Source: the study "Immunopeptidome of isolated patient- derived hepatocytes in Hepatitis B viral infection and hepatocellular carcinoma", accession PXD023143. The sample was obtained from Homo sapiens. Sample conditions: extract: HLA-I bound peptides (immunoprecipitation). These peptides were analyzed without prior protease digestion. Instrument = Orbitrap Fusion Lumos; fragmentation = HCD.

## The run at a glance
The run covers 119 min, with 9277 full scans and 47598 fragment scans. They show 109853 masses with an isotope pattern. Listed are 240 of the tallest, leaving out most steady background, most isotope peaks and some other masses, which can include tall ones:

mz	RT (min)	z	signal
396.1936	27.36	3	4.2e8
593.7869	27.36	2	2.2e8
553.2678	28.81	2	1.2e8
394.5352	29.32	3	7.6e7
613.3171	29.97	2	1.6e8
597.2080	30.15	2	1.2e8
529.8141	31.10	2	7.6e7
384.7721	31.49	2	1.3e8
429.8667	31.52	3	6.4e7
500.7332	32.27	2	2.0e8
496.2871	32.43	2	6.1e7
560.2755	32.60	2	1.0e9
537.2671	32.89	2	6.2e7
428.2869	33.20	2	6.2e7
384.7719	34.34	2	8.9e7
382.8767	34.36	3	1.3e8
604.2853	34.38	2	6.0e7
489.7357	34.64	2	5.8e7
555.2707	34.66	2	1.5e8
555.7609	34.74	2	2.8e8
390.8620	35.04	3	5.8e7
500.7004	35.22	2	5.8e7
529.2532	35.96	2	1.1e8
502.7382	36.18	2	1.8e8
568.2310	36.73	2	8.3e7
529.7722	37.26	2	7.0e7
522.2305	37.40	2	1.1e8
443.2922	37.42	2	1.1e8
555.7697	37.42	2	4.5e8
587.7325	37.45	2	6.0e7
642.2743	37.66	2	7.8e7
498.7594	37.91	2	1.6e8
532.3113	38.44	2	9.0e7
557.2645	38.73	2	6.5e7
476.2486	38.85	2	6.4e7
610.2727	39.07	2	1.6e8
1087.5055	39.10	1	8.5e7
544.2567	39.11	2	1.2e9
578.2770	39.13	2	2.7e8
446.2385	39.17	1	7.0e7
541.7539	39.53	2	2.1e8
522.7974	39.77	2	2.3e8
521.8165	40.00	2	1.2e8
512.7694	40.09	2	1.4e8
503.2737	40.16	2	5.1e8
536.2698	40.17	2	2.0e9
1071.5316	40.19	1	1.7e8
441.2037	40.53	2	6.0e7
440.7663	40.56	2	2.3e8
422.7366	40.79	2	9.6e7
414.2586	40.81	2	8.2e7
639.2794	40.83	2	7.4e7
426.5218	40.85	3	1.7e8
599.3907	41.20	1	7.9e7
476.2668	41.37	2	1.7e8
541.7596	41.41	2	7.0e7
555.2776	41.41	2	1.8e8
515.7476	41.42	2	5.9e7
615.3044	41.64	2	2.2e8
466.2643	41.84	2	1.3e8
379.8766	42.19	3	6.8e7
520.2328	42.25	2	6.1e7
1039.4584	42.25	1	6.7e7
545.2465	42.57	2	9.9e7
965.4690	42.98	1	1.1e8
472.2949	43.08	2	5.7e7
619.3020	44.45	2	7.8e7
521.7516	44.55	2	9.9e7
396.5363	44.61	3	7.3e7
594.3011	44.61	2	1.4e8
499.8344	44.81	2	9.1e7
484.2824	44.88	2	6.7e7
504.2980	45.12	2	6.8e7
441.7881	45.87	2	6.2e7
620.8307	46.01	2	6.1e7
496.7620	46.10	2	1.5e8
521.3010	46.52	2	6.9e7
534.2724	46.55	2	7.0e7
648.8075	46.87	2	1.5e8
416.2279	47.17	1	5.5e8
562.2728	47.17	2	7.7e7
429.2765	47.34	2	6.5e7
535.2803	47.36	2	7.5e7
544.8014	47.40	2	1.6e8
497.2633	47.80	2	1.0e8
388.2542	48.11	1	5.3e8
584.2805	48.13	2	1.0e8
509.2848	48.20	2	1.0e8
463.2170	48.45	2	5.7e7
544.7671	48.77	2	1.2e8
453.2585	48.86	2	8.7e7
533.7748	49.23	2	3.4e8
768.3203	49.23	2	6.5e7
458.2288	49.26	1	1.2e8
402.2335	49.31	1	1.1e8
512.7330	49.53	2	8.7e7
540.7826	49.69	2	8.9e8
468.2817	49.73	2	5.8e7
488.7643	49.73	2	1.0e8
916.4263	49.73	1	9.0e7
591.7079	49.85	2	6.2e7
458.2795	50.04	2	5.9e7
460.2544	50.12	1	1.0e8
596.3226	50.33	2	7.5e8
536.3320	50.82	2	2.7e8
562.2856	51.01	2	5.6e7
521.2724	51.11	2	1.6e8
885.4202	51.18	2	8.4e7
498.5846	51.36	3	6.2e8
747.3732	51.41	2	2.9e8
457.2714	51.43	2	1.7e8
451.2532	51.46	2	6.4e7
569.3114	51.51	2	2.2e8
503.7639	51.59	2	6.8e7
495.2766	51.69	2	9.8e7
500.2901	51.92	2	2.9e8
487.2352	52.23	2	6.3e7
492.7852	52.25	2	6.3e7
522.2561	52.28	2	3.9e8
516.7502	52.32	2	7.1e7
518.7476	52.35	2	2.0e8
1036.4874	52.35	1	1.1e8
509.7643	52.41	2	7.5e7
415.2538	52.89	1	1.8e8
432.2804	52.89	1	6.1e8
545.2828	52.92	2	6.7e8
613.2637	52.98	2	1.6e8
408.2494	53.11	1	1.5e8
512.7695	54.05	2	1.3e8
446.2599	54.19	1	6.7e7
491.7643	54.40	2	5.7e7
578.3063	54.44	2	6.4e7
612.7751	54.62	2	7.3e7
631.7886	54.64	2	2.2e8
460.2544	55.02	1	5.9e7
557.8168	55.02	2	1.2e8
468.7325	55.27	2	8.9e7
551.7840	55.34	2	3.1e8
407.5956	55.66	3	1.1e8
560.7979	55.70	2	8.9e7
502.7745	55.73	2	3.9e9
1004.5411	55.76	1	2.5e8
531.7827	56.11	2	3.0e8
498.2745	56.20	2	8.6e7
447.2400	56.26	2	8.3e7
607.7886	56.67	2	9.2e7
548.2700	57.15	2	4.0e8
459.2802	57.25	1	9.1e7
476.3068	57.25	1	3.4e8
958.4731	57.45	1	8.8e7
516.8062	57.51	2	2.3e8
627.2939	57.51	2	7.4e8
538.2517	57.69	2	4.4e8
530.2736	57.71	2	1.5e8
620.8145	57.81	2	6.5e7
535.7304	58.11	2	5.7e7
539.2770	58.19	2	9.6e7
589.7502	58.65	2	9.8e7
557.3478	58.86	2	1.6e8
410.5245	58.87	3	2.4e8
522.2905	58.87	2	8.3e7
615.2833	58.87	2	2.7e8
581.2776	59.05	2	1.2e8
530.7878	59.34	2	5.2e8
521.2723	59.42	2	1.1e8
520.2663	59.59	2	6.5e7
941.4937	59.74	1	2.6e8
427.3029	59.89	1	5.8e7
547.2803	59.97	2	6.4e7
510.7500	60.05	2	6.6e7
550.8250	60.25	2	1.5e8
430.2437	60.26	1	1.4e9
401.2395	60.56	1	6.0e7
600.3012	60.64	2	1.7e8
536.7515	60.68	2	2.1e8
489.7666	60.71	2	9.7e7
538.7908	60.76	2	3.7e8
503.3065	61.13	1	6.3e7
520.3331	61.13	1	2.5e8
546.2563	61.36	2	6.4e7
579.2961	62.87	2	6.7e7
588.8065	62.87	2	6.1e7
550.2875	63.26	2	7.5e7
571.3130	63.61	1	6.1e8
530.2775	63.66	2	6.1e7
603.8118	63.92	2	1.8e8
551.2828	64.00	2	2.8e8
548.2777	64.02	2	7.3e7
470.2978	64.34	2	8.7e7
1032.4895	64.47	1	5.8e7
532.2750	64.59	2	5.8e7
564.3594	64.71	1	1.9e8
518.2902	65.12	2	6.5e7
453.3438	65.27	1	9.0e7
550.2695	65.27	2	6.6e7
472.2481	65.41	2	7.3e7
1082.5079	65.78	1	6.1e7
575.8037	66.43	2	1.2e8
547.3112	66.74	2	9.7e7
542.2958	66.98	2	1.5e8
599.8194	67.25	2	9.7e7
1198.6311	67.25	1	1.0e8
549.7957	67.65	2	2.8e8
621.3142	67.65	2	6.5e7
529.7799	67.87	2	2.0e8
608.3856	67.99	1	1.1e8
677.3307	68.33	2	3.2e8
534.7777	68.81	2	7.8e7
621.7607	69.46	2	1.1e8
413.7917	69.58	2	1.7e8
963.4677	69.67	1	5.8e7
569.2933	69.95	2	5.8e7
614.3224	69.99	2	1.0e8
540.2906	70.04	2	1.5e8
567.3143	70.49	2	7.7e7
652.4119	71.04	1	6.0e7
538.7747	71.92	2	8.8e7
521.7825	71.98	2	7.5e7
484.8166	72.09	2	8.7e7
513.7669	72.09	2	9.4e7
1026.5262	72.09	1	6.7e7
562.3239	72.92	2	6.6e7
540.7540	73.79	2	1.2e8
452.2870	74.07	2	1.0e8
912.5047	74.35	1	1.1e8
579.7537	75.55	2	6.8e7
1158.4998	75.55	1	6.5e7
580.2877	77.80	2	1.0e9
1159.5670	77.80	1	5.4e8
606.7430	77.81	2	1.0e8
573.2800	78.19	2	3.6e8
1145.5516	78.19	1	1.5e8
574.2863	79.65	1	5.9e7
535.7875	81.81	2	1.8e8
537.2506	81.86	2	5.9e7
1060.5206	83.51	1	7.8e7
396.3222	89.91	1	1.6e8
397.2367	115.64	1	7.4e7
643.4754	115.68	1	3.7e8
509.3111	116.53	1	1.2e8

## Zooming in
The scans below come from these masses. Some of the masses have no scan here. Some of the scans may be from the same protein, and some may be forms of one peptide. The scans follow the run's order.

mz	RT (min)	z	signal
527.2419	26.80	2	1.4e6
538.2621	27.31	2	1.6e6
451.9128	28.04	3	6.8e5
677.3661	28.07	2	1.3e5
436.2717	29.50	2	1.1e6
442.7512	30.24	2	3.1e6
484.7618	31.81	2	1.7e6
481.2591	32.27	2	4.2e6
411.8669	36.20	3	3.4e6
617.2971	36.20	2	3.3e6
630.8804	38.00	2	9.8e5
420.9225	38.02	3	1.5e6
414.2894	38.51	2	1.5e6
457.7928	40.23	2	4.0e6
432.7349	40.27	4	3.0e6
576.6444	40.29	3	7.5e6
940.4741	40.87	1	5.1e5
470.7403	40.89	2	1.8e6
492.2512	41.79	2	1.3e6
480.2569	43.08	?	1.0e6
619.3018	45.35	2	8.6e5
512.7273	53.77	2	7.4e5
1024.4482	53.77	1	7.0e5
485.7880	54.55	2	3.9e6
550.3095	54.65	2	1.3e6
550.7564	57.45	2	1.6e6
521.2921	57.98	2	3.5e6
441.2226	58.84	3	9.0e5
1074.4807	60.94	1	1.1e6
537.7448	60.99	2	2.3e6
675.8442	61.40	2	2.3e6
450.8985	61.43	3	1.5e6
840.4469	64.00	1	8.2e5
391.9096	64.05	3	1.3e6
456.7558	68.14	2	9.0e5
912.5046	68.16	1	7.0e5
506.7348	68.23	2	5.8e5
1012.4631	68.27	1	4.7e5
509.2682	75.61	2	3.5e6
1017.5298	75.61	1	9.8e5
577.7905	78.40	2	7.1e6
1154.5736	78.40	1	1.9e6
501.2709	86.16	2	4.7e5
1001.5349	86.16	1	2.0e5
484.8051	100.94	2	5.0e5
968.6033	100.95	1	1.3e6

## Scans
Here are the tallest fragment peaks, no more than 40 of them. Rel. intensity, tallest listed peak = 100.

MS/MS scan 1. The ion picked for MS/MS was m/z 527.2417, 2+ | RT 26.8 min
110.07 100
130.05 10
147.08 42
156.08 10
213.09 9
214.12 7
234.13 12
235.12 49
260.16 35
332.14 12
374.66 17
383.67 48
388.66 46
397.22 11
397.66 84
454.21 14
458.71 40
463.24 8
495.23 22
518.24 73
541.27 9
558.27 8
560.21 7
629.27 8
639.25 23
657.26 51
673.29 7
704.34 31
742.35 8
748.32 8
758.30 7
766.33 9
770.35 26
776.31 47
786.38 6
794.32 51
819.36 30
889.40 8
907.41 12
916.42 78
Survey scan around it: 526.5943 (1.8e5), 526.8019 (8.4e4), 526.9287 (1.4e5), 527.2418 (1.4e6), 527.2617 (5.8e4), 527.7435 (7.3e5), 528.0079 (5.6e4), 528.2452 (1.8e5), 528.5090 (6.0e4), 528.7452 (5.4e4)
Matched peaks: immonium H = 110.07, y1-NH3 = 130.05, y1 = 147.08, PD internal = 213.09, b2 = 235.12, y2 = 260.16, b3-H2O = 332.14, b7-H2O 2+ = 388.66, y3 = 397.22, b7 2+ = 397.66, b8 2+ = 454.21, y8 2+ = 458.71, precursor-H2O 2+ = 518.24, y5 = 541.27, a6 = 629.27, b6-H2O = 639.25, b6 = 657.26, y6 = 704.34, a7 = 766.33, b7-H2O = 776.31, b7 = 794.32, y7 = 819.36, b8-H2O = 889.40, b8 = 907.41, y8 = 916.42
Peptide: HPDYGSHIQ
Confidence: very strong, 99%

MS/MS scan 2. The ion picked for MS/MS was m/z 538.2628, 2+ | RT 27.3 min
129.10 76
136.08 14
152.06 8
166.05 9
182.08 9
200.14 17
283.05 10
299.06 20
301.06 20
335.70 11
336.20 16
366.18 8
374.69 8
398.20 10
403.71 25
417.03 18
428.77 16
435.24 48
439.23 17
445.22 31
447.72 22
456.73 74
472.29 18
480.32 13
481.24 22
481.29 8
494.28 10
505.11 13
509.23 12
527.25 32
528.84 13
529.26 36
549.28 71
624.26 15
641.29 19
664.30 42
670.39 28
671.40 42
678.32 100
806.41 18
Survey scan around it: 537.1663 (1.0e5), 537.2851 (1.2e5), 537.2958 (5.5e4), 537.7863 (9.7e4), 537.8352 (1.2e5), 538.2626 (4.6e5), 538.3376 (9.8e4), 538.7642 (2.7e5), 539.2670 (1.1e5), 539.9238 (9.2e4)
Matched peaks: immonium Y = 136.08, y1 = 182.08, AK internal = 200.14, b4 = 398.20, y6 2+ = 403.71, y3 = 435.24, y7 2+ = 439.23, b8 2+ = 447.72, b5-H2O = 509.23, b5 = 527.25, precursor-H2O 2+ = 529.26, y4 = 549.28, b6-NH3 = 624.26, b6 = 641.29, y5 = 678.32, y6 = 806.41
Peptide: [Gln->pyro-Glu]-QSAKENPRY
Confidence: very strong, 99%

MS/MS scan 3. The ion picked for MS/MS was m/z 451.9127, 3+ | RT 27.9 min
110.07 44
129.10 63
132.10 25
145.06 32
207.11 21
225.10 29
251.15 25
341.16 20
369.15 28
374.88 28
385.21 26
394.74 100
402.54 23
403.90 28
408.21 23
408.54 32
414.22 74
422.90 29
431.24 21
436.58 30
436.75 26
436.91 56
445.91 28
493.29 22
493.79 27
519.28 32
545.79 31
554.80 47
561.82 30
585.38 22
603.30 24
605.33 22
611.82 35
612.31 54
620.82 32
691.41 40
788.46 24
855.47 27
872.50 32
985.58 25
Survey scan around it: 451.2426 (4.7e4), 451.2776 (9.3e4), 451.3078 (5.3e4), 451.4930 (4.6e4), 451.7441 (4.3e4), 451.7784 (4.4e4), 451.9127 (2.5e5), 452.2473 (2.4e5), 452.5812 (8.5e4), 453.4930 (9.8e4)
Matched peaks: immonium H = 110.07, y1 = 132.10, b2 = 145.06, a4 = 341.16, b4 = 369.15, y10 3+ = 374.88, y11 3+ = 403.90, y12 3+ = 422.90, y8 2+ = 436.75, precursor-H2O 3+ = 445.91, y9 2+ = 493.29, b10 2+ = 519.28, b11-H2O 2+ = 545.79, b11 2+ = 554.80, y10 2+ = 561.82, b12-NH3 2+ = 603.30, y11 2+ = 605.33, b12 2+ = 611.82, y8-NH3 = 855.47, y8 = 872.50, y9 = 985.58
Peptide: SGSHLAAREKANL
Confidence: very strong, 99%

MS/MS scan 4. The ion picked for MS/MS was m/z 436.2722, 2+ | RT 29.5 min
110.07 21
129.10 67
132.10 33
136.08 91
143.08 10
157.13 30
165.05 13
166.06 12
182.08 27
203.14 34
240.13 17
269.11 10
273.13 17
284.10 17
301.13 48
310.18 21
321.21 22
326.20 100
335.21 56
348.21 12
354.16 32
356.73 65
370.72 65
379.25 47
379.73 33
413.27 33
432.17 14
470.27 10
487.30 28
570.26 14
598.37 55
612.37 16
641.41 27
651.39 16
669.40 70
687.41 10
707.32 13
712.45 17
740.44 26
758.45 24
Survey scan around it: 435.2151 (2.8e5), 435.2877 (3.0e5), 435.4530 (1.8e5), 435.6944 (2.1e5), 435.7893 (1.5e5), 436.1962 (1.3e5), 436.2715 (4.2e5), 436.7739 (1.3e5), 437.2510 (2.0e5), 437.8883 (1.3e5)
Matched peaks: y1 = 132.10, a2 = 157.13, y2 = 203.14, b6-H2O 2+ = 326.20, b6 2+ = 335.21, b7 2+ = 370.72, b4 = 470.27, b5 = 598.37, a6 = 641.41, b6-H2O = 651.39, b6 = 669.40, y6 = 687.41, a7 = 712.45, b7 = 740.44
Peptide: ALREKAAL
Confidence: very strong, 98%

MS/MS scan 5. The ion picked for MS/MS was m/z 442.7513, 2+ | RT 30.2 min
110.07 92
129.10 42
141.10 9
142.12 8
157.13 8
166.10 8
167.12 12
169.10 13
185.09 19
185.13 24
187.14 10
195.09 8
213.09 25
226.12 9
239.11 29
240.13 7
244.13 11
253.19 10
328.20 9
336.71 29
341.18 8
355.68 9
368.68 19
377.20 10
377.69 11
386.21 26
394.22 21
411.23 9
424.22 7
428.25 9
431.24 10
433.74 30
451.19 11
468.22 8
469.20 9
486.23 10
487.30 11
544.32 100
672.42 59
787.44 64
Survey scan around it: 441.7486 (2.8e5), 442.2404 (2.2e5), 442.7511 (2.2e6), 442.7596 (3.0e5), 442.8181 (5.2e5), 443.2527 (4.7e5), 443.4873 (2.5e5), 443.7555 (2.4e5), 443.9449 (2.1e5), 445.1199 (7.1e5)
Matched peaks: a2 = 185.09, b2 = 213.09, b5-H2O 2+ = 226.12, DK internal = 244.13, y6-NH3 2+ = 328.20, y6 2+ = 336.71, b3 = 341.18, b7 2+ = 377.20, y7 2+ = 394.22, precursor-H2O 2+ = 433.74, y4 = 487.30, y5 = 544.32, y6 = 672.42, y7 = 787.44
Peptide: PDKGAQRL
Confidence: strong, 90%

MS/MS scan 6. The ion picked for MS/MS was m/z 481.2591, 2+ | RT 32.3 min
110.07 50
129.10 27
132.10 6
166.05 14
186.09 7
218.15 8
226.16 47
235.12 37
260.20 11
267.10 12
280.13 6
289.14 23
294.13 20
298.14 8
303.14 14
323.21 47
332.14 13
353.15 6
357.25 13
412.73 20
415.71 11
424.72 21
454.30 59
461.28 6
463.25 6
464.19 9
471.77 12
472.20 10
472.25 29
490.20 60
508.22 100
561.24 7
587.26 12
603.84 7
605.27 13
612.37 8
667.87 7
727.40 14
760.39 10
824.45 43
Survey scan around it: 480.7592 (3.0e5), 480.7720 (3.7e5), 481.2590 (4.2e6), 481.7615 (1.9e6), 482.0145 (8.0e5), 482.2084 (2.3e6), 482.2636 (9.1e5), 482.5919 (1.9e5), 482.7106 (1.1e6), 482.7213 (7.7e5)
Matched peaks: immonium H = 110.07, y1 = 132.10, PK internal = 226.16, b2 = 235.12, y2 = 260.20, b6-H2O 2+ = 294.13, b6 2+ = 303.14, PPK internal = 323.21, b3-H2O = 332.14, y3 = 357.25, y8 2+ = 412.73, b8 2+ = 415.71, y4 = 454.30, precursor-H2O 2+ = 472.25, b5-H2O = 490.20, b5 = 508.22, b6-H2O = 587.26, b6 = 605.27, y6 = 612.37, y7 = 727.40, y8 = 824.45
Peptide: HPDGTPPKL
Confidence: very strong, 99%

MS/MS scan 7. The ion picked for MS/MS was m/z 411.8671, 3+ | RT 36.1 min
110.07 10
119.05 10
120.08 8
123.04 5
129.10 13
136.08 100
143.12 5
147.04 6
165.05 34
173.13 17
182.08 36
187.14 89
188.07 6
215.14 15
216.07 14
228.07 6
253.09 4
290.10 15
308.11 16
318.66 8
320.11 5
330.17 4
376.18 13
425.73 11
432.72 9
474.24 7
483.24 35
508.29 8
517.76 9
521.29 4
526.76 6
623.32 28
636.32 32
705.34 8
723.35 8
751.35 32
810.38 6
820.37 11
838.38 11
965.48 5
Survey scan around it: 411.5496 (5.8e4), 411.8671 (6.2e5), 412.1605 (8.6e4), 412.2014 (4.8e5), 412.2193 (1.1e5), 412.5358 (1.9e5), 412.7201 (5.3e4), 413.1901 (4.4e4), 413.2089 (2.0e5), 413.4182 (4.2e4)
Matched peaks: immonium H = 110.07, immonium Y = 136.08, y1 = 182.08, a2 = 187.14, b2 = 215.14, DH internal = 253.09, b3 = 330.17, b7 2+ = 425.73, b8-H2O 2+ = 474.24, b8 2+ = 483.24, b9-H2O 2+ = 517.76, HRLN internal = 521.29, b9 2+ = 526.76, b8 = 965.48
Peptide: TLDHRLNDSY
Confidence: very strong, 99%

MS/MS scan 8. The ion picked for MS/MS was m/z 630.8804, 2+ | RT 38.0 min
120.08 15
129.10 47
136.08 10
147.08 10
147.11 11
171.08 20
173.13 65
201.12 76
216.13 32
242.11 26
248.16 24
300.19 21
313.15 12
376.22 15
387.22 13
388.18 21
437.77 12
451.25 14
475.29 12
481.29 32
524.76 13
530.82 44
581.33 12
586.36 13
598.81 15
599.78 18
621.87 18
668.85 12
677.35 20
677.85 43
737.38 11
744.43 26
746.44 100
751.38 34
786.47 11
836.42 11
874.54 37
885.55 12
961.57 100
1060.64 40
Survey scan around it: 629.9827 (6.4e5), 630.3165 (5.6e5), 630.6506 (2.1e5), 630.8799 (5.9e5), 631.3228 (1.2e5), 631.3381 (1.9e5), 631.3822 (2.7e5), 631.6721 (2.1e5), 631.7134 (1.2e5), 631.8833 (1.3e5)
Matched peaks: y1-H2O = 129.10, y1 = 147.11, a2 = 173.13, b2 = 201.12, SK internal = 216.13, y2 = 248.16, b3 = 300.19, y3 = 376.22, b4 = 387.22, y8 2+ = 437.77, y4 = 475.29, y9 2+ = 481.29, y10 2+ = 530.82, precursor-H2O 2+ = 621.87, y7 = 746.44, b8 = 786.47, y8 = 874.54, b9 = 885.55, y9 = 961.57, y10 = 1060.64
Peptide: SLVSKGTLVQTK
Confidence: very strong, 99%

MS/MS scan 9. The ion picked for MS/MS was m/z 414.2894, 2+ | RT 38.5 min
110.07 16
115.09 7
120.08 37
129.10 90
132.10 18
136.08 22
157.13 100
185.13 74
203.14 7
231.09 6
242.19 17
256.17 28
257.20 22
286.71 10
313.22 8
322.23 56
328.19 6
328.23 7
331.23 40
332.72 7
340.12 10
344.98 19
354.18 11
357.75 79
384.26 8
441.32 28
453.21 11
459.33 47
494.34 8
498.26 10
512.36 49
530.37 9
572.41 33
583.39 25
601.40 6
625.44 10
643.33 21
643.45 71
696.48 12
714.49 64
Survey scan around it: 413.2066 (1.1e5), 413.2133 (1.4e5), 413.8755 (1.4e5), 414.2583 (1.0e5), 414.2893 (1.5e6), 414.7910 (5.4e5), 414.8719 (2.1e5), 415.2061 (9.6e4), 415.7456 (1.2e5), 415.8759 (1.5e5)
Matched peaks: y1 = 132.10, a2 = 157.13, b2 = 185.13, y2 = 203.14, LK internal = 242.19, b3 = 256.17, KK internal = 257.20, y5 2+ = 286.71, b6 2+ = 313.22, y6 2+ = 322.23, KKA internal = 328.23, y3 = 331.23, y7 2+ = 357.75, AALK internal = 384.26, y4-H2O = 441.32, y4 = 459.33, y5 = 572.41, b6 = 625.44, y6 = 643.45, b7 = 696.48, y7 = 714.49
Peptide: LAALKKAL
Confidence: strong, 90%
Could also be: IAAIKAKI (very weak, 10%)
Another sequence also explains some of the peaks.

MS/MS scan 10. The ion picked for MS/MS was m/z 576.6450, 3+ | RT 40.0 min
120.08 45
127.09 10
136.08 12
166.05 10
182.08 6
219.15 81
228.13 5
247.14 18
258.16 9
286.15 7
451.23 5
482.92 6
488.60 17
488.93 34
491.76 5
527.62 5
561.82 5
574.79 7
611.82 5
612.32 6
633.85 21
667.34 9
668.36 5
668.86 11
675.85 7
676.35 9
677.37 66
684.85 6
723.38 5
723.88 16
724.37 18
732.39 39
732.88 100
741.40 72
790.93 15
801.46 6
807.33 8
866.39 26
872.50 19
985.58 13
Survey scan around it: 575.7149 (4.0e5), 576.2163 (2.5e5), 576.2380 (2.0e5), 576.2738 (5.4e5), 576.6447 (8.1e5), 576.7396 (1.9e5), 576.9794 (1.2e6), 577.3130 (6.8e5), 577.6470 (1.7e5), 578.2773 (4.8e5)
Against scan 3, the neutral mass is about 374.20 Da heavier. The peaks in common include scan 3's y8, y9 and y10 2+.
Matched peaks: immonium F = 120.08, a2 = 219.15, y2-H2O = 228.13, b2 = 247.14, y15 3+ = 527.62, y10 2+ = 561.82, y12 2+ = 633.85, y13-H2O 2+ = 668.36, y13-NH3 2+ = 668.86, y13 2+ = 677.37, y14-H2O 2+ = 732.39, b14-H2O 2+ = 732.88, y14 2+ = 741.40, y15 2+ = 790.93, y7 = 801.46, y8 = 872.50, y9 = 985.58
Peptide: FVQSGSHLAAREKANL
Confidence: very strong, 99%

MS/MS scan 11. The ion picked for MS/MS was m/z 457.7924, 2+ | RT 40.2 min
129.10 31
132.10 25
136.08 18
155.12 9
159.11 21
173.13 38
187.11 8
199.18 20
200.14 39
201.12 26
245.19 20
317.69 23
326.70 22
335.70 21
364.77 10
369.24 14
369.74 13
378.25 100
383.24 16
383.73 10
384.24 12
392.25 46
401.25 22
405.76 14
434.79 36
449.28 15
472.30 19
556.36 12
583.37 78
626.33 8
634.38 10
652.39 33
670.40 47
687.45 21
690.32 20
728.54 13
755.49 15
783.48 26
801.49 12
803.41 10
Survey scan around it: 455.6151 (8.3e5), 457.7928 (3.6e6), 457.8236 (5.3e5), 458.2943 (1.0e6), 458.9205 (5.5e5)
Matched peaks: y1 = 132.10, SL-CO internal = 173.13, a2 = 200.14, SL internal = 201.12, y2 = 245.19, b6-H2O 2+ = 326.70, b6 2+ = 335.70, b7-H2O 2+ = 383.24, b7-NH3 2+ = 383.73, b3 = 384.24, b7 2+ = 392.25, precursor-NH3 2+ = 449.28, b5 = 583.37, b6-H2O = 652.39, b6 = 670.40, y6 = 687.45, a7 = 755.49, b7 = 783.48
Peptide: NIRAKSLL
Confidence: strong, 85%

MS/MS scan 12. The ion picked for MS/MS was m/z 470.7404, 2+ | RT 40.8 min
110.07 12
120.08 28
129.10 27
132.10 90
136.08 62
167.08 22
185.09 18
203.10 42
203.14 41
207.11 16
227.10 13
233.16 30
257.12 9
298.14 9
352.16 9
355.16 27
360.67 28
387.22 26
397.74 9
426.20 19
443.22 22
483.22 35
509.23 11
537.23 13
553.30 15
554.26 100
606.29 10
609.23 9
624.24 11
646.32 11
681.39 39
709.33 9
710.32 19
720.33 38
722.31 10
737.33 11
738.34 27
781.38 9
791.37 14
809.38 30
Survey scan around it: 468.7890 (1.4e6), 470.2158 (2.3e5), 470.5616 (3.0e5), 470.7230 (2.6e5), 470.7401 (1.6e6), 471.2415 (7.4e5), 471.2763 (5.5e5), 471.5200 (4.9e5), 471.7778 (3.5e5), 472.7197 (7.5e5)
Matched peaks: y1 = 132.10, PS-H2O internal = 167.08, PS internal = 185.09, y2 = 203.14, PE internal = 227.10, QQ internal = 257.12, b3 = 298.14, PEQ internal = 355.16, y4 = 387.22, b4 = 426.20, PEQQ internal = 483.22, b5-NH3 = 537.23, b5 = 554.26, b7-H2O = 720.33, b7 = 738.34, a8 = 781.38, b8-H2O = 791.37, b8 = 809.38
Peptide: APEQQPSAL
Confidence: very strong, 99%

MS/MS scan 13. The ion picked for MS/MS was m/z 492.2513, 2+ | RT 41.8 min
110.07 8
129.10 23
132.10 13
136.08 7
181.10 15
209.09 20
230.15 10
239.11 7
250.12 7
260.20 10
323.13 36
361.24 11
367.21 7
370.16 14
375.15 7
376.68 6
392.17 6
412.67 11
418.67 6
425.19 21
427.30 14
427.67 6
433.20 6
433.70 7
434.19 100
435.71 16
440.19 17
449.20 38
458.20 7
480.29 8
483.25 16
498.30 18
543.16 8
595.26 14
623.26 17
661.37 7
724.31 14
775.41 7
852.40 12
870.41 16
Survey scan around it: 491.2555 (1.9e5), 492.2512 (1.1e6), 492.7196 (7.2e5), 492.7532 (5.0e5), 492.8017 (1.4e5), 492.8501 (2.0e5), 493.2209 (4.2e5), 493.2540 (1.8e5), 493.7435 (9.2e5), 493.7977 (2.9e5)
Matched peaks: immonium H = 110.07, y1 = 132.10, immonium Y = 136.08, a2 = 181.10, b2 = 209.09, y2 = 260.20, b3 = 323.13, y3 = 361.24, HTK internal = 367.21, y4-H2O = 480.29, precursor-H2O 2+ = 483.25, y4 = 498.30, a5 = 595.26, b5 = 623.26, y5 = 661.37, b6 = 724.31, y6 = 775.41, b7 = 852.40
Peptide: [Gln->pyro-Glu]-QPNYHTKL
Confidence: very strong, 99%

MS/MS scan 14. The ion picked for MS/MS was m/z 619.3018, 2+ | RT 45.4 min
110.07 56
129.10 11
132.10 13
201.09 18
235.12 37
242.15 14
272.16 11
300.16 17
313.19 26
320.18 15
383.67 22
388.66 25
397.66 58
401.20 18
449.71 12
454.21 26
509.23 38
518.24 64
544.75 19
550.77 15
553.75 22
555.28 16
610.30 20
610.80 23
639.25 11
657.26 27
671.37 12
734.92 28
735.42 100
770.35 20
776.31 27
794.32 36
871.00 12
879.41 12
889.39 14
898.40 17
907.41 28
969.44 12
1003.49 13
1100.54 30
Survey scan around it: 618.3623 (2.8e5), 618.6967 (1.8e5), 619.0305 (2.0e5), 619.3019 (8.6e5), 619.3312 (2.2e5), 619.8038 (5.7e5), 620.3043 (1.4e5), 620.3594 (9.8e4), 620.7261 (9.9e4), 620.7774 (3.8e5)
Compared with scan 1, this peptide measures about 184.12 Da heavier. Shared peaks include scan 1's b2, b6, b7, b7 2+, b8 and b8 2+. Shifted by that mass, divided by the ion's charge: that scan's y7 to 1003.49 (y9 here), y8 to 1100.54 (y10 here), y8 2+ to 550.77 (y10 2+ here).
Matched peaks: immonium H = 110.07, y1 = 132.10, b2 = 235.12, IQ internal = 242.15, y3-H2O = 313.19, b7-H2O 2+ = 388.66, b7 2+ = 397.66, b8 2+ = 454.21, b9-H2O 2+ = 509.23, b9 2+ = 518.24, b10-H2O 2+ = 544.75, y10 2+ = 550.77, b10 2+ = 553.75, precursor-H2O 2+ = 610.30, precursor-H2O 2+ iso1 = 610.80, b6-H2O = 639.25, b6 = 657.26, b7-H2O = 776.31, b7 = 794.32, a8 = 879.41, b8-H2O = 889.39, b8 = 907.41, y9 = 1003.49, y10 = 1100.54
Peptide: HPDYGSHIQAL
Confidence: very strong, 99%

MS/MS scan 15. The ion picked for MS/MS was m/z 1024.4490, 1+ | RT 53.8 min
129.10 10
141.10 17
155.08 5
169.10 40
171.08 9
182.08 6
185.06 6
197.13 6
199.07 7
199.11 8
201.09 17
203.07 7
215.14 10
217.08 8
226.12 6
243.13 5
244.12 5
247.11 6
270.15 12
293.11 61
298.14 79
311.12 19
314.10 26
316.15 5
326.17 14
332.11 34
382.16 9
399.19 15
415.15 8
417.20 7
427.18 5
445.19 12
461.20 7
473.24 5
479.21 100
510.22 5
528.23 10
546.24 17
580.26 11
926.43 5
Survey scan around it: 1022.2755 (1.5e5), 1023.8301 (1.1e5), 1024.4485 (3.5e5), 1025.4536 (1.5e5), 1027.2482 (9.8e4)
Matched peaks: y1 = 182.08, b2 = 203.07, TPA internal = 270.15, y2-H2O = 293.11, PAE internal = 298.14, y2 = 311.12, b3 = 332.11, y3 = 382.16, TPAE internal = 399.19, a4 = 417.20, b4-H2O = 427.18, b4 = 445.19, y4-H2O = 461.20, y4 = 479.21, b5-H2O = 528.23, b5 = 546.24, y5 = 580.26
Peptide: DSELTPAEY
Confidence: very strong, 99%

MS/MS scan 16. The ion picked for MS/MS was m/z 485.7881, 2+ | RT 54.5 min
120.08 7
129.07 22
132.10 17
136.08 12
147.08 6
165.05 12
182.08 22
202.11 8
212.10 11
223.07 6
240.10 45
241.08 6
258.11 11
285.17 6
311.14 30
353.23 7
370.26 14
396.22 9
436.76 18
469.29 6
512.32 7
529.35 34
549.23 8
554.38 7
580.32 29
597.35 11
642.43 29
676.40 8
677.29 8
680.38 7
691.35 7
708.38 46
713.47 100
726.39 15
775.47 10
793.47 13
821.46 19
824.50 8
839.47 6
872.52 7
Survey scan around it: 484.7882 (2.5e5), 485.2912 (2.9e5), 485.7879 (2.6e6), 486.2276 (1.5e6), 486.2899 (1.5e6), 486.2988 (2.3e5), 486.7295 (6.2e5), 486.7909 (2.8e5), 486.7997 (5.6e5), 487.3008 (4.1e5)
Matched peaks: y1 = 132.10, b2-H2O = 240.10, b2-NH3 = 241.08, b2 = 258.11, RQ internal = 285.17, b3-H2O = 311.14, QAIR internal = 469.29, y4-NH3 = 512.32, y4 = 529.35, b5-H2O = 580.32, y5 = 642.43, b6-H2O = 708.38, y6 = 713.47, b6 = 726.39, b7-H2O = 821.46, y7-NH3 = 824.50, b7 = 839.47
Peptide: EQAIRQIL
Confidence: strong, 95%

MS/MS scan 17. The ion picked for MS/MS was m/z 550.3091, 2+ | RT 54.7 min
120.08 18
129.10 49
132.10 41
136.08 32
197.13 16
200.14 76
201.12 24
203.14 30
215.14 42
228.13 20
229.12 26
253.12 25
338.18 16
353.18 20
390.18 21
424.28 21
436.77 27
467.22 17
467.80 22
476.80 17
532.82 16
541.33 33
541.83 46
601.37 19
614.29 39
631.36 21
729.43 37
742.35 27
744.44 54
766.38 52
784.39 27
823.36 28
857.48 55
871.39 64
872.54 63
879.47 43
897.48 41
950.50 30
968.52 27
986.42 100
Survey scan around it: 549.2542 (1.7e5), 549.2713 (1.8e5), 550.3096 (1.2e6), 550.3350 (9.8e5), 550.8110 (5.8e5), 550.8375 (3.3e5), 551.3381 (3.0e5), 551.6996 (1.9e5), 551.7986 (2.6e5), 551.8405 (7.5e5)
Matched peaks: y1 = 132.10, y2 = 203.14, a2 = 215.14, b3-H2O = 353.18, y5 = 601.37, y6 = 729.43, b6-H2O = 766.38, b6 = 784.39, y7 = 857.48, b7-H2O = 879.47, b7 = 897.48, b8-H2O = 950.50, b8 = 968.52
Peptide: ELQQRELAL
Confidence: very strong, 99%
Probably mixed in: NLKLKLHSF, 2+, precursor 550.34. Ions: b2 = 228.13, y2 = 253.12, y3 = 390.18, y5 = 631.36, y6 = 744.44, y7 = 872.54

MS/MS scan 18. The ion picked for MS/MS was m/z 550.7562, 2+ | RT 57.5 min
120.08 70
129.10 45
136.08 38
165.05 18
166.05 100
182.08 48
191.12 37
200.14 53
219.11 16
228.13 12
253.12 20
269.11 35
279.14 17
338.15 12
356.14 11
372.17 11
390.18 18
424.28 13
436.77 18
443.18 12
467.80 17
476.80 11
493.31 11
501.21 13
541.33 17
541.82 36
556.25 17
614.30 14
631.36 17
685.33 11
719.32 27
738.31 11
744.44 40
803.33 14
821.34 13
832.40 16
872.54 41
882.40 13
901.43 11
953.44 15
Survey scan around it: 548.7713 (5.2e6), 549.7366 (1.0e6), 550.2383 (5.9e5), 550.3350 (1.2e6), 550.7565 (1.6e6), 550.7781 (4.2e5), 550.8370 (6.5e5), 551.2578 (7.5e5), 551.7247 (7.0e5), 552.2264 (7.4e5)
Matched peaks: immonium F = 120.08, immonium Y = 136.08, y1 = 182.08, a2 = 191.12, b2 = 219.11, y2 = 269.11, EAH internal = 338.15, AHY internal = 372.17, EAHY internal = 501.21, b5 = 556.25, b6 = 719.32, b7 = 832.40, y7 = 882.40, b8-H2O = 901.43, y8 = 953.44
Peptide: FAEAHYLSY
Confidence: very strong, 99%

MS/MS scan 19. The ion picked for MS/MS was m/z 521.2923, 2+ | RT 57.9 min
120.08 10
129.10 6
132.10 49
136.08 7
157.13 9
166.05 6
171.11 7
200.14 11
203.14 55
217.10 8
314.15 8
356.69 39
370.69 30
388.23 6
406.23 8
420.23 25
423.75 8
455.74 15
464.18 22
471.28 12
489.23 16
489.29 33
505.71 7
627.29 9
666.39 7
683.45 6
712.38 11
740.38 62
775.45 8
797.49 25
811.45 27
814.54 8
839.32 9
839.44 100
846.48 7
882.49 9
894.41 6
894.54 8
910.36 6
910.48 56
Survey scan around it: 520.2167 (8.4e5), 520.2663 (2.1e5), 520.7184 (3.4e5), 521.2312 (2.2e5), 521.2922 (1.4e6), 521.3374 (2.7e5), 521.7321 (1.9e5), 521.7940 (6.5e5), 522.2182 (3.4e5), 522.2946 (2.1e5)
Matched peaks: y1 = 132.10, VA internal = 171.11, y2 = 203.14, a2 = 217.10, b5 2+ = 314.15, b6 2+ = 370.69, b7 2+ = 420.23, b8 2+ = 455.74, precursor-CH4SO 2+ = 489.29, b5 = 627.29, PREIVA internal = 666.39, a6 = 712.38, b6 = 740.38, b7-CH4SO = 775.45, y7 = 797.49, a7 = 811.45, b7 = 839.44, b8-CH4SO = 846.48, a8 = 882.49, y8 = 894.54, b8 = 910.48
Peptide: M[Oxidation]PPREIVAL
Confidence: very strong, 99%

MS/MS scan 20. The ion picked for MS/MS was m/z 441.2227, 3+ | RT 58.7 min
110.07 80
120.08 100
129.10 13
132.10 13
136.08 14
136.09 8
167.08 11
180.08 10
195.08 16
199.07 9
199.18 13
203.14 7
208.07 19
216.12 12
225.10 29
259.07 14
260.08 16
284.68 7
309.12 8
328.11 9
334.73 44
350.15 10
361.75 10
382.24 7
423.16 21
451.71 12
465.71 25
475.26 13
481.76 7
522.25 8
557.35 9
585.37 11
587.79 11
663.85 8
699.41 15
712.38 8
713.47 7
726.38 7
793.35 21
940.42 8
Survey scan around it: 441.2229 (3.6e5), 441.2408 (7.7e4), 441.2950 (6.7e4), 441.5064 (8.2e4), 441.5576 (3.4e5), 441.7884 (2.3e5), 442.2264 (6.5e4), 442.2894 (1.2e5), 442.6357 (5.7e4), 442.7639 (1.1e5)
Matched peaks: immonium H = 110.07, immonium F = 120.08, y1 = 132.10, PDH internal = 350.15, y3 = 382.24, y8 2+ = 481.76, y10 2+ = 587.79, y6 = 726.38, b8 = 940.42
Peptide: FPDHVDTQHLI
Confidence: very strong, 99%

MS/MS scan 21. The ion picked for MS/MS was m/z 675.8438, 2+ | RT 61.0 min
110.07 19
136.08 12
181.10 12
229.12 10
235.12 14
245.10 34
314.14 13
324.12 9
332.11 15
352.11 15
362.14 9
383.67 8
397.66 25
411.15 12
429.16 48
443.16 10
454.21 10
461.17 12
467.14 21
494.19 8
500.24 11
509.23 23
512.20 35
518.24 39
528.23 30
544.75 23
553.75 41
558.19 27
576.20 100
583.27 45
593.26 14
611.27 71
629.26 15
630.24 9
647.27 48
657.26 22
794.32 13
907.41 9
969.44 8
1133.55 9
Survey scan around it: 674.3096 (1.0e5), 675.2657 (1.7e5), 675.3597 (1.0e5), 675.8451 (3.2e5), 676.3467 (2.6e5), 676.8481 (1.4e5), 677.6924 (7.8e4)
Against scan 14, the neutral mass is about 113.08 Da heavier. Recurring here: that scan's b2, b6, b7, b7 2+, b8, b8 2+, b9 2+ and b10 2+.
Matched peaks: immonium H = 110.07, immonium Y = 136.08, b2 = 235.12, b7 2+ = 397.66, b8 2+ = 454.21, b9-H2O 2+ = 509.23, b9 2+ = 518.24, b10-H2O 2+ = 544.75, b10 2+ = 553.75, b6 = 657.26, b7 = 794.32, b8 = 907.41
Peptide: HPDYGSHIQALL
Confidence: very strong, 99%

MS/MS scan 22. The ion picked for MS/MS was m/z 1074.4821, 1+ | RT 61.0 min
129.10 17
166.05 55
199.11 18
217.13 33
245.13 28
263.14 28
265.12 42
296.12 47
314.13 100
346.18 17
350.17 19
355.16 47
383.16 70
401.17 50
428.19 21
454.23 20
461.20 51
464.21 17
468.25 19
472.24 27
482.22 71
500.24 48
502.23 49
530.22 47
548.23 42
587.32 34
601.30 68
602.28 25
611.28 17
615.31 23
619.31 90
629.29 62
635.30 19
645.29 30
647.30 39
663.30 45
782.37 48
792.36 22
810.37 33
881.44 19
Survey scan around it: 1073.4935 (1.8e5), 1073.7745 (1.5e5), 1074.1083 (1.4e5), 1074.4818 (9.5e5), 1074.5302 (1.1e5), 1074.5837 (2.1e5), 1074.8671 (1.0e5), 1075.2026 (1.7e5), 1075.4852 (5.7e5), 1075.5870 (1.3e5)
Matched peaks: y1 = 166.05, a2 = 217.13, b2 = 245.13, y2 = 265.12, PTD-H2O internal = 296.12, PTD internal = 314.13, b3 = 346.18, SVY internal = 350.17, PTDS internal = 401.17, y3 = 428.19, b4 = 461.20, PTDSV internal = 500.24, b5-H2O = 530.22, b5 = 548.23, a6 = 619.31, b6-H2O = 629.29, b6 = 647.30, PTDSVY internal = 663.30, a7 = 782.37, b7-H2O = 792.36, b7 = 810.37
Peptide: FPTDSVYVM[Oxidation]
Confidence: very strong, 99%

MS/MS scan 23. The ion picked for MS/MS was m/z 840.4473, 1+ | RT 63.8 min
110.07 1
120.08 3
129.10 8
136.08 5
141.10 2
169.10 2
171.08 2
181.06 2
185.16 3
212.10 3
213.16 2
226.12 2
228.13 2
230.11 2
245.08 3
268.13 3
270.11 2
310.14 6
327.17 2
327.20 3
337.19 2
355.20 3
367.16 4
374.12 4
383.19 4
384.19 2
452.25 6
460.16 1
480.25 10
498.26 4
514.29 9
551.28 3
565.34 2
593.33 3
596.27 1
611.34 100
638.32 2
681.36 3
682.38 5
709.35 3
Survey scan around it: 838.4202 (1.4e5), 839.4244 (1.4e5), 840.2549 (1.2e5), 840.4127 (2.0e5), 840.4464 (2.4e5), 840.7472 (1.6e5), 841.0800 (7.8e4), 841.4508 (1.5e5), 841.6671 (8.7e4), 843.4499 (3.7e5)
Matched peaks: AP-CO internal = 141.10, AP internal = 169.10, b3 = 230.11, PDG internal = 270.11, PPD internal = 310.14, b4 = 327.17, AAPP internal = 337.19, PPDG internal = 367.16, PDGL internal = 383.19, PPDGL internal = 480.25, y5 = 514.29, y6-H2O = 593.33, b7 = 596.27, y6 = 611.34, a8 = 681.36, y7 = 682.38, b8 = 709.35
Peptide: SAAPPDGLL
Confidence: very strong, 98%

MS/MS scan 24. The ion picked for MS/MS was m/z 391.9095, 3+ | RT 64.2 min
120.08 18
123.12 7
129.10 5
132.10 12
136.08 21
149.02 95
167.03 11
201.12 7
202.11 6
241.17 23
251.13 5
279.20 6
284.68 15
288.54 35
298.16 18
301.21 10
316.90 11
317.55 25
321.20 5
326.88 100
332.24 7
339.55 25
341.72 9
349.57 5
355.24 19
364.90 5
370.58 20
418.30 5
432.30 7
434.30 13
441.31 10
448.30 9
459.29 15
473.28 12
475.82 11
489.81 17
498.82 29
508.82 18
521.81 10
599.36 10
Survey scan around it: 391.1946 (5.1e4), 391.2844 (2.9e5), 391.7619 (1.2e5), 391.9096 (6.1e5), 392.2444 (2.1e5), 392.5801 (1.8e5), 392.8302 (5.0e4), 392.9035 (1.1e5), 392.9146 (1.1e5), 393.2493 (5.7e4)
Matched peaks: y1 = 132.10, precursor-CH4SO 3+ = 370.58, y4-CH4SO = 441.31, b7 2+ = 448.30, b8 2+ = 521.81
Peptide: KDRLRILM[Oxidation]L
Confidence: weak, 45%

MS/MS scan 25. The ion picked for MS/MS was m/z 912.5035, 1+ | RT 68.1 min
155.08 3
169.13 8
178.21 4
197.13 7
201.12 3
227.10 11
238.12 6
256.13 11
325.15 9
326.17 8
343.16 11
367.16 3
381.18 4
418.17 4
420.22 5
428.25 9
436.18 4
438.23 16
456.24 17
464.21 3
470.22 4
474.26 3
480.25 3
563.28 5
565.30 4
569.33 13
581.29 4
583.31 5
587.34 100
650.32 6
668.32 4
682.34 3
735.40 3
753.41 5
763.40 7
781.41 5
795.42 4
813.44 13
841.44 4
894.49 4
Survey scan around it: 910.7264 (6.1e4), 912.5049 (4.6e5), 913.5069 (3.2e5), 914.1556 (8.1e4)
Matched peaks: PG internal = 155.08, a2 = 169.13, b2 = 197.13, SL internal = 201.12, PE internal = 227.10, PGT-H2O internal = 238.12, PGT internal = 256.13, b3 = 326.17, PGTS internal = 343.16, PEPG internal = 381.18, PGTSL internal = 456.24, b5 = 480.25, b6-H2O = 563.28, y6-H2O = 569.33, b6 = 581.29, y6 = 587.34, b7-H2O = 650.32, b7 = 668.32, a8 = 753.41, b8-H2O = 763.40, b8 = 781.41, y8-H2O = 795.42, y8 = 813.44, precursor-H2O = 894.49
Peptide: VPEPGTSLL
Confidence: very strong, 99%

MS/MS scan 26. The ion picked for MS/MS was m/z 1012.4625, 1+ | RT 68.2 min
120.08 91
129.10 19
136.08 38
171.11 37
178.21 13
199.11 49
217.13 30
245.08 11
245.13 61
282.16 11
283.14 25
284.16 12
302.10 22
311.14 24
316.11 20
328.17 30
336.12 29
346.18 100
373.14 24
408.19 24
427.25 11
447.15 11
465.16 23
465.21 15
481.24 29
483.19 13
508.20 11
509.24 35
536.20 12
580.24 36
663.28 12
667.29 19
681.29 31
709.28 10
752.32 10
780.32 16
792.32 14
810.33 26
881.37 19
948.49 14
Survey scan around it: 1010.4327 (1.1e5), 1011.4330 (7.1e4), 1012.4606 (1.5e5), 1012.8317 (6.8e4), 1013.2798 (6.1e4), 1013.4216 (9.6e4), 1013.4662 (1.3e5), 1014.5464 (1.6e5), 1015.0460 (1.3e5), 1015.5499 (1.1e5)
Matched peaks: immonium F = 120.08, immonium Y = 136.08, a2 = 171.11, b2 = 199.11, PF-CO internal = 217.13, DE internal = 245.08, PF internal = 245.13, FY-CO internal = 283.14, GDE internal = 302.10, FY internal = 311.14, DEA internal = 316.11, YGD internal = 336.12, b3 = 346.18, GDEA internal = 373.14, PFY internal = 408.19, YGDE internal = 465.16, PFYG internal = 465.21, a4 = 481.24, FYGD internal = 483.19, b4 = 509.24, PFYGD internal = 580.24, b6-H2O = 663.28, y6 = 667.29, b6 = 681.29, PFYGDE internal = 709.28, b7-H2O = 792.32, b7 = 810.33, b8 = 881.37
Peptide: TPFYGDEAL
Confidence: very strong, 99%

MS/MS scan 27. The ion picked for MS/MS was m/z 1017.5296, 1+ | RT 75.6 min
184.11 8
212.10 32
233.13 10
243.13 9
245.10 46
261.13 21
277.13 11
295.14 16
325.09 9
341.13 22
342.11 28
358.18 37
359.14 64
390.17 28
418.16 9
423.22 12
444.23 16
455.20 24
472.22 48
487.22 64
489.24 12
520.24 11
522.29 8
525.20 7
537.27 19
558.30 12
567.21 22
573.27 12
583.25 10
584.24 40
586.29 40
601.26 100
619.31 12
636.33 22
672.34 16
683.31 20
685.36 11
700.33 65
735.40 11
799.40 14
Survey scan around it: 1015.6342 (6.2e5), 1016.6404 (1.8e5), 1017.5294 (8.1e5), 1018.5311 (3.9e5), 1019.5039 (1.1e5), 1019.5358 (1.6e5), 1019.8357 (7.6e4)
Matched peaks: a2 = 184.11, b2 = 212.10, M[Oxidation]L-CO internal = 233.13, LE internal = 243.13, PM[Oxidation] internal = 245.10, M[Oxidation]L internal = 261.13, b3-CH4SO = 295.14, PM[Oxidation]L internal = 358.18, b3 = 359.14, M[Oxidation]LE internal = 390.17, a4 = 444.23, b4-NH3 = 455.20, b4 = 472.22, PM[Oxidation]LE internal = 487.22, M[Oxidation]LEV internal = 489.24, b5-CH4SO = 537.27, a5 = 573.27, b5-H2O = 583.25, b5-NH3 = 584.24, PM[Oxidation]LEV internal = 586.29, b5 = 601.26, b6-CH4SO = 636.33, a6 = 672.34, b6-NH3 = 683.31, PM[Oxidation]LEVV internal = 685.36, b6 = 700.33, b7-CH4SO = 735.40, b7 = 799.40
Peptide: NPM[Oxidation]LEVVSL
Confidence: very strong, 99%

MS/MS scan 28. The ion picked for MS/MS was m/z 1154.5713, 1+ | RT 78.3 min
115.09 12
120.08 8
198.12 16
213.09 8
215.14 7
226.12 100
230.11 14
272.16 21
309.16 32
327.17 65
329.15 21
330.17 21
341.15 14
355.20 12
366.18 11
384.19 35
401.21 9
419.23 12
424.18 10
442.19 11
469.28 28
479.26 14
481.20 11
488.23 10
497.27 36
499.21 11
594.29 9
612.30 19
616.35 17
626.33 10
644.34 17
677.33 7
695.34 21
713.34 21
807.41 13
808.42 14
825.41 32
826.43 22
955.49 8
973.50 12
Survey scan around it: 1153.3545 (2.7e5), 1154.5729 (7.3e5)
Matched peaks: immonium F = 120.08, b2 = 215.14, TGL internal = 272.16, PQT-H2O internal = 309.16, PQT internal = 327.17, y2 = 329.15, b3 = 330.17, DPQ internal = 341.15, PQTG internal = 384.19, TGLF internal = 419.23, DPQT internal = 442.19, PQTGL internal = 497.27, PQTGLF internal = 644.34, b7-H2O = 695.34, b7 = 713.34, y7-H2O = 807.41, b8-H2O = 808.42, y7 = 825.41, b8 = 826.43, b9-H2O = 955.49, b9 = 973.50
Peptide: TLDPQTGLFY
Confidence: strong, 85%
Could also be: TLDPQGTLFY (very weak, 15%)
These differ by one swap of neighbours.

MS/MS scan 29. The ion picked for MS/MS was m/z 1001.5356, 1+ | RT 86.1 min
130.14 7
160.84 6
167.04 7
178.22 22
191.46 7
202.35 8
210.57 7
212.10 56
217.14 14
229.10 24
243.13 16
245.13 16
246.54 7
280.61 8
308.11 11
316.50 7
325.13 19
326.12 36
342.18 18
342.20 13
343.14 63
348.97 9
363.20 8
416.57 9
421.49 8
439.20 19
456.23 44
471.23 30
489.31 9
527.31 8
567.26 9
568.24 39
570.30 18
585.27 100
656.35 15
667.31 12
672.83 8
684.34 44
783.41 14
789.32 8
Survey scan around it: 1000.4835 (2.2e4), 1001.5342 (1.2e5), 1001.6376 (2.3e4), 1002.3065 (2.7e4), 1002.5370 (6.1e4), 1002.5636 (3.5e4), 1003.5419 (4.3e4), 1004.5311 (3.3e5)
Compared with scan 27, this peptide measures about 15.99 Da lighter. Shared peaks include scan 27's b2. Shifted by that mass: scan 27's b3 to 343.14, b4 to 456.23, b5 to 585.27, b6 to 684.34, b7 to 783.41.
Matched peaks: b2 = 212.10, ML-CO internal = 217.14, PM internal = 229.10, LE internal = 243.13, ML internal = 245.13, PML internal = 342.18, LEV internal = 342.20, b3 = 343.14, b4-NH3 = 439.20, b4 = 456.23, PMLE internal = 471.23, b5-H2O = 567.26, b5-NH3 = 568.24, PMLEV internal = 570.30, b5 = 585.27, a6 = 656.35, b6-NH3 = 667.31, b6 = 684.34, b7 = 783.41
Peptide: NPMLEVVSL
Confidence: very strong, 99%

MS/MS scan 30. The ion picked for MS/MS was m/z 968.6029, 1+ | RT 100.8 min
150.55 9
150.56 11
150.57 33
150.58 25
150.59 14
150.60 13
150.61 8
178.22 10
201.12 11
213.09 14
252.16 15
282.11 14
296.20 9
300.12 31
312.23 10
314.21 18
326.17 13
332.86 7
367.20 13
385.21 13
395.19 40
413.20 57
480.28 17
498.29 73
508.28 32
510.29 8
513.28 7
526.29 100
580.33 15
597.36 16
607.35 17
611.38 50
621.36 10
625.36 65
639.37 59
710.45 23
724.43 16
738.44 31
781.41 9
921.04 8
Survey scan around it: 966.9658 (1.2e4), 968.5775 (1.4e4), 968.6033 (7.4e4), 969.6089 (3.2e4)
Matched peaks: PDS-H2O internal = 282.11, SLL-H2O internal = 296.20, PDS internal = 300.12, y3-H2O = 312.23, SLL internal = 314.21, b3 = 326.17, a4 = 385.21, b4-H2O = 395.19, b4 = 413.20, a5 = 498.29, b5-H2O = 508.28, b5 = 526.29, a6 = 611.38, b6-H2O = 621.36, PDSLLV internal = 625.36, b6 = 639.37, a7 = 710.45, b7 = 738.44
Peptide: LPDSLLVVL
Confidence: strong, 95%

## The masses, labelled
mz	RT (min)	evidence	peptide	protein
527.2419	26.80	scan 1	HPDYGSHIQ	CAT
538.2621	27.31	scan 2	[Gln->pyro-Glu]-QSAKENPRY	PARD3
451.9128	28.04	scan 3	SGSHLAAREKANL	CAT
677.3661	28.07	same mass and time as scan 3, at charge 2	SGSHLAAREKANL	CAT
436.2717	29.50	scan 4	ALREKAAL	GIGYF1
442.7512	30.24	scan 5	PDKGAQRL	IL16
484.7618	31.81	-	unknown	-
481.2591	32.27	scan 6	HPDGTPPKL	IL16
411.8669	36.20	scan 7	TLDHRLNDSY	CADPS2 (or a close relative)
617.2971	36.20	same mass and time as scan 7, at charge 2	TLDHRLNDSY	CADPS2 (or a close relative)
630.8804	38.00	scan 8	SLVSKGTLVQTK	H1-4 (or a close relative)
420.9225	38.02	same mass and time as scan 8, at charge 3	SLVSKGTLVQTK	H1-4 (or a close relative)
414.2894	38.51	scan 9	LAALKKAL	H1-4 (or a close relative)
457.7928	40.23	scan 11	NIRAKSLL	SLC27A2
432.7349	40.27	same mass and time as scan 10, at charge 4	FVQSGSHLAAREKANL	CAT
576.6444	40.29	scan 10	FVQSGSHLAAREKANL	CAT
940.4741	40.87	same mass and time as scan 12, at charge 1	APEQQPSAL	CAT
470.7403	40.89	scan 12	APEQQPSAL	CAT
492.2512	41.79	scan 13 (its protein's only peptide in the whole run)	[Gln->pyro-Glu]-QPNYHTKL	JMJD1C (rests on one peptide)
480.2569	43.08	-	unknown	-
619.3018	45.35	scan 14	HPDYGSHIQAL	CAT
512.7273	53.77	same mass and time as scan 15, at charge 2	DSELTPAEY	MAD1L1
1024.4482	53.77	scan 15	DSELTPAEY	MAD1L1
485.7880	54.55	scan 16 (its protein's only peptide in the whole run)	EQAIRQIL	VCL (rests on one peptide)
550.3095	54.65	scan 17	ELQQRELAL	MAD1L1
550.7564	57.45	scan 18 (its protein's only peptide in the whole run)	FAEAHYLSY	ANAPC5 (rests on one peptide)
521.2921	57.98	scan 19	M[Oxidation]PPREIVAL	MYO7A
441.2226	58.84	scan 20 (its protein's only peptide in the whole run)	FPDHVDTQHLI	TTC8 (rests on one peptide)
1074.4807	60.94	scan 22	FPTDSVYVM[Oxidation]	MYO7A
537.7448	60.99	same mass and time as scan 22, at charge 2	FPTDSVYVM[Oxidation]	MYO7A
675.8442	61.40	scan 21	HPDYGSHIQALL	CAT
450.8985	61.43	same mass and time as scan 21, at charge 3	HPDYGSHIQALL	CAT
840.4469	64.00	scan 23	SAAPPDGLL	JUND
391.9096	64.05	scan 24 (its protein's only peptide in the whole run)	KDRLRILM[Oxidation]L (only a guess)	APAF1, if the peptide is right (rests on one peptide)
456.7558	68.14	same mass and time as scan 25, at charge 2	VPEPGTSLL	DPYSL2
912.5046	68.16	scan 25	VPEPGTSLL	DPYSL2
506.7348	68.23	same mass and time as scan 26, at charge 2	TPFYGDEAL	JUND
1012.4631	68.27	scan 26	TPFYGDEAL	JUND
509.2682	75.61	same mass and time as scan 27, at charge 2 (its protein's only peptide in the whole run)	NPM[Oxidation]LEVVSL	LRAT (rests on one peptide)
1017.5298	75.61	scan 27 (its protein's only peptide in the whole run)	NPM[Oxidation]LEVVSL	LRAT (rests on one peptide)
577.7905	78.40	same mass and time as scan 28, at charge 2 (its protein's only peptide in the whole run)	TLDPQTGLFY	EMSY (rests on one peptide)
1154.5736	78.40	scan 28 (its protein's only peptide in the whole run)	TLDPQTGLFY	EMSY (rests on one peptide)
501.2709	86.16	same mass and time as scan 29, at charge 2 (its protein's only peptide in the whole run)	NPMLEVVSL	LRAT (rests on one peptide)
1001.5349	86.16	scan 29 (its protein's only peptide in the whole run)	NPMLEVVSL	LRAT (rests on one peptide)
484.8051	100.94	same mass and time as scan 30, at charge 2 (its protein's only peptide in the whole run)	LPDSLLVVL	SPSB4 (rests on one peptide)
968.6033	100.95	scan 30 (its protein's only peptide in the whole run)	LPDSLLVVL	SPSB4 (rests on one peptide)

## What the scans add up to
- Scans 1, 3, 10, 12, 14 and 21: 6 peptides of Catalase (CAT, P04040). These scans cover residues 411-419, 486-497 and 512-527 of its 527 residues.
- Scans 5 and 6: 2 peptides of Pro-interleukin-16 (IL16, Q14005). These scans cover residues 753-761 and 855-862 of its 1332 residues.
- Scans 8 and 9: 2 peptides of Histone H1.4 (H1-4, P10412). These scans cover residues 59-66 and 86-97 of its 219 residues. Each could also come from a close relative.
- Scans 15 and 17: 2 peptides of Mitotic spindle assembly checkpoint protein MAD1 (MAD1L1, Q9Y6D9). These scans cover residues 340-348 and 419-427 of its 718 residues.
- Scans 19 and 22: 2 peptides of Unconventional myosin-VIIa (MYO7A, Q13402). These scans cover residues 1662-1670 and 1675-1683 of its 2215 residues.
- Scans 23 and 26: 2 peptides of Transcription factor JunD (JUND, P17535). These scans cover residues 3-11 and 80-88 of its 347 residues.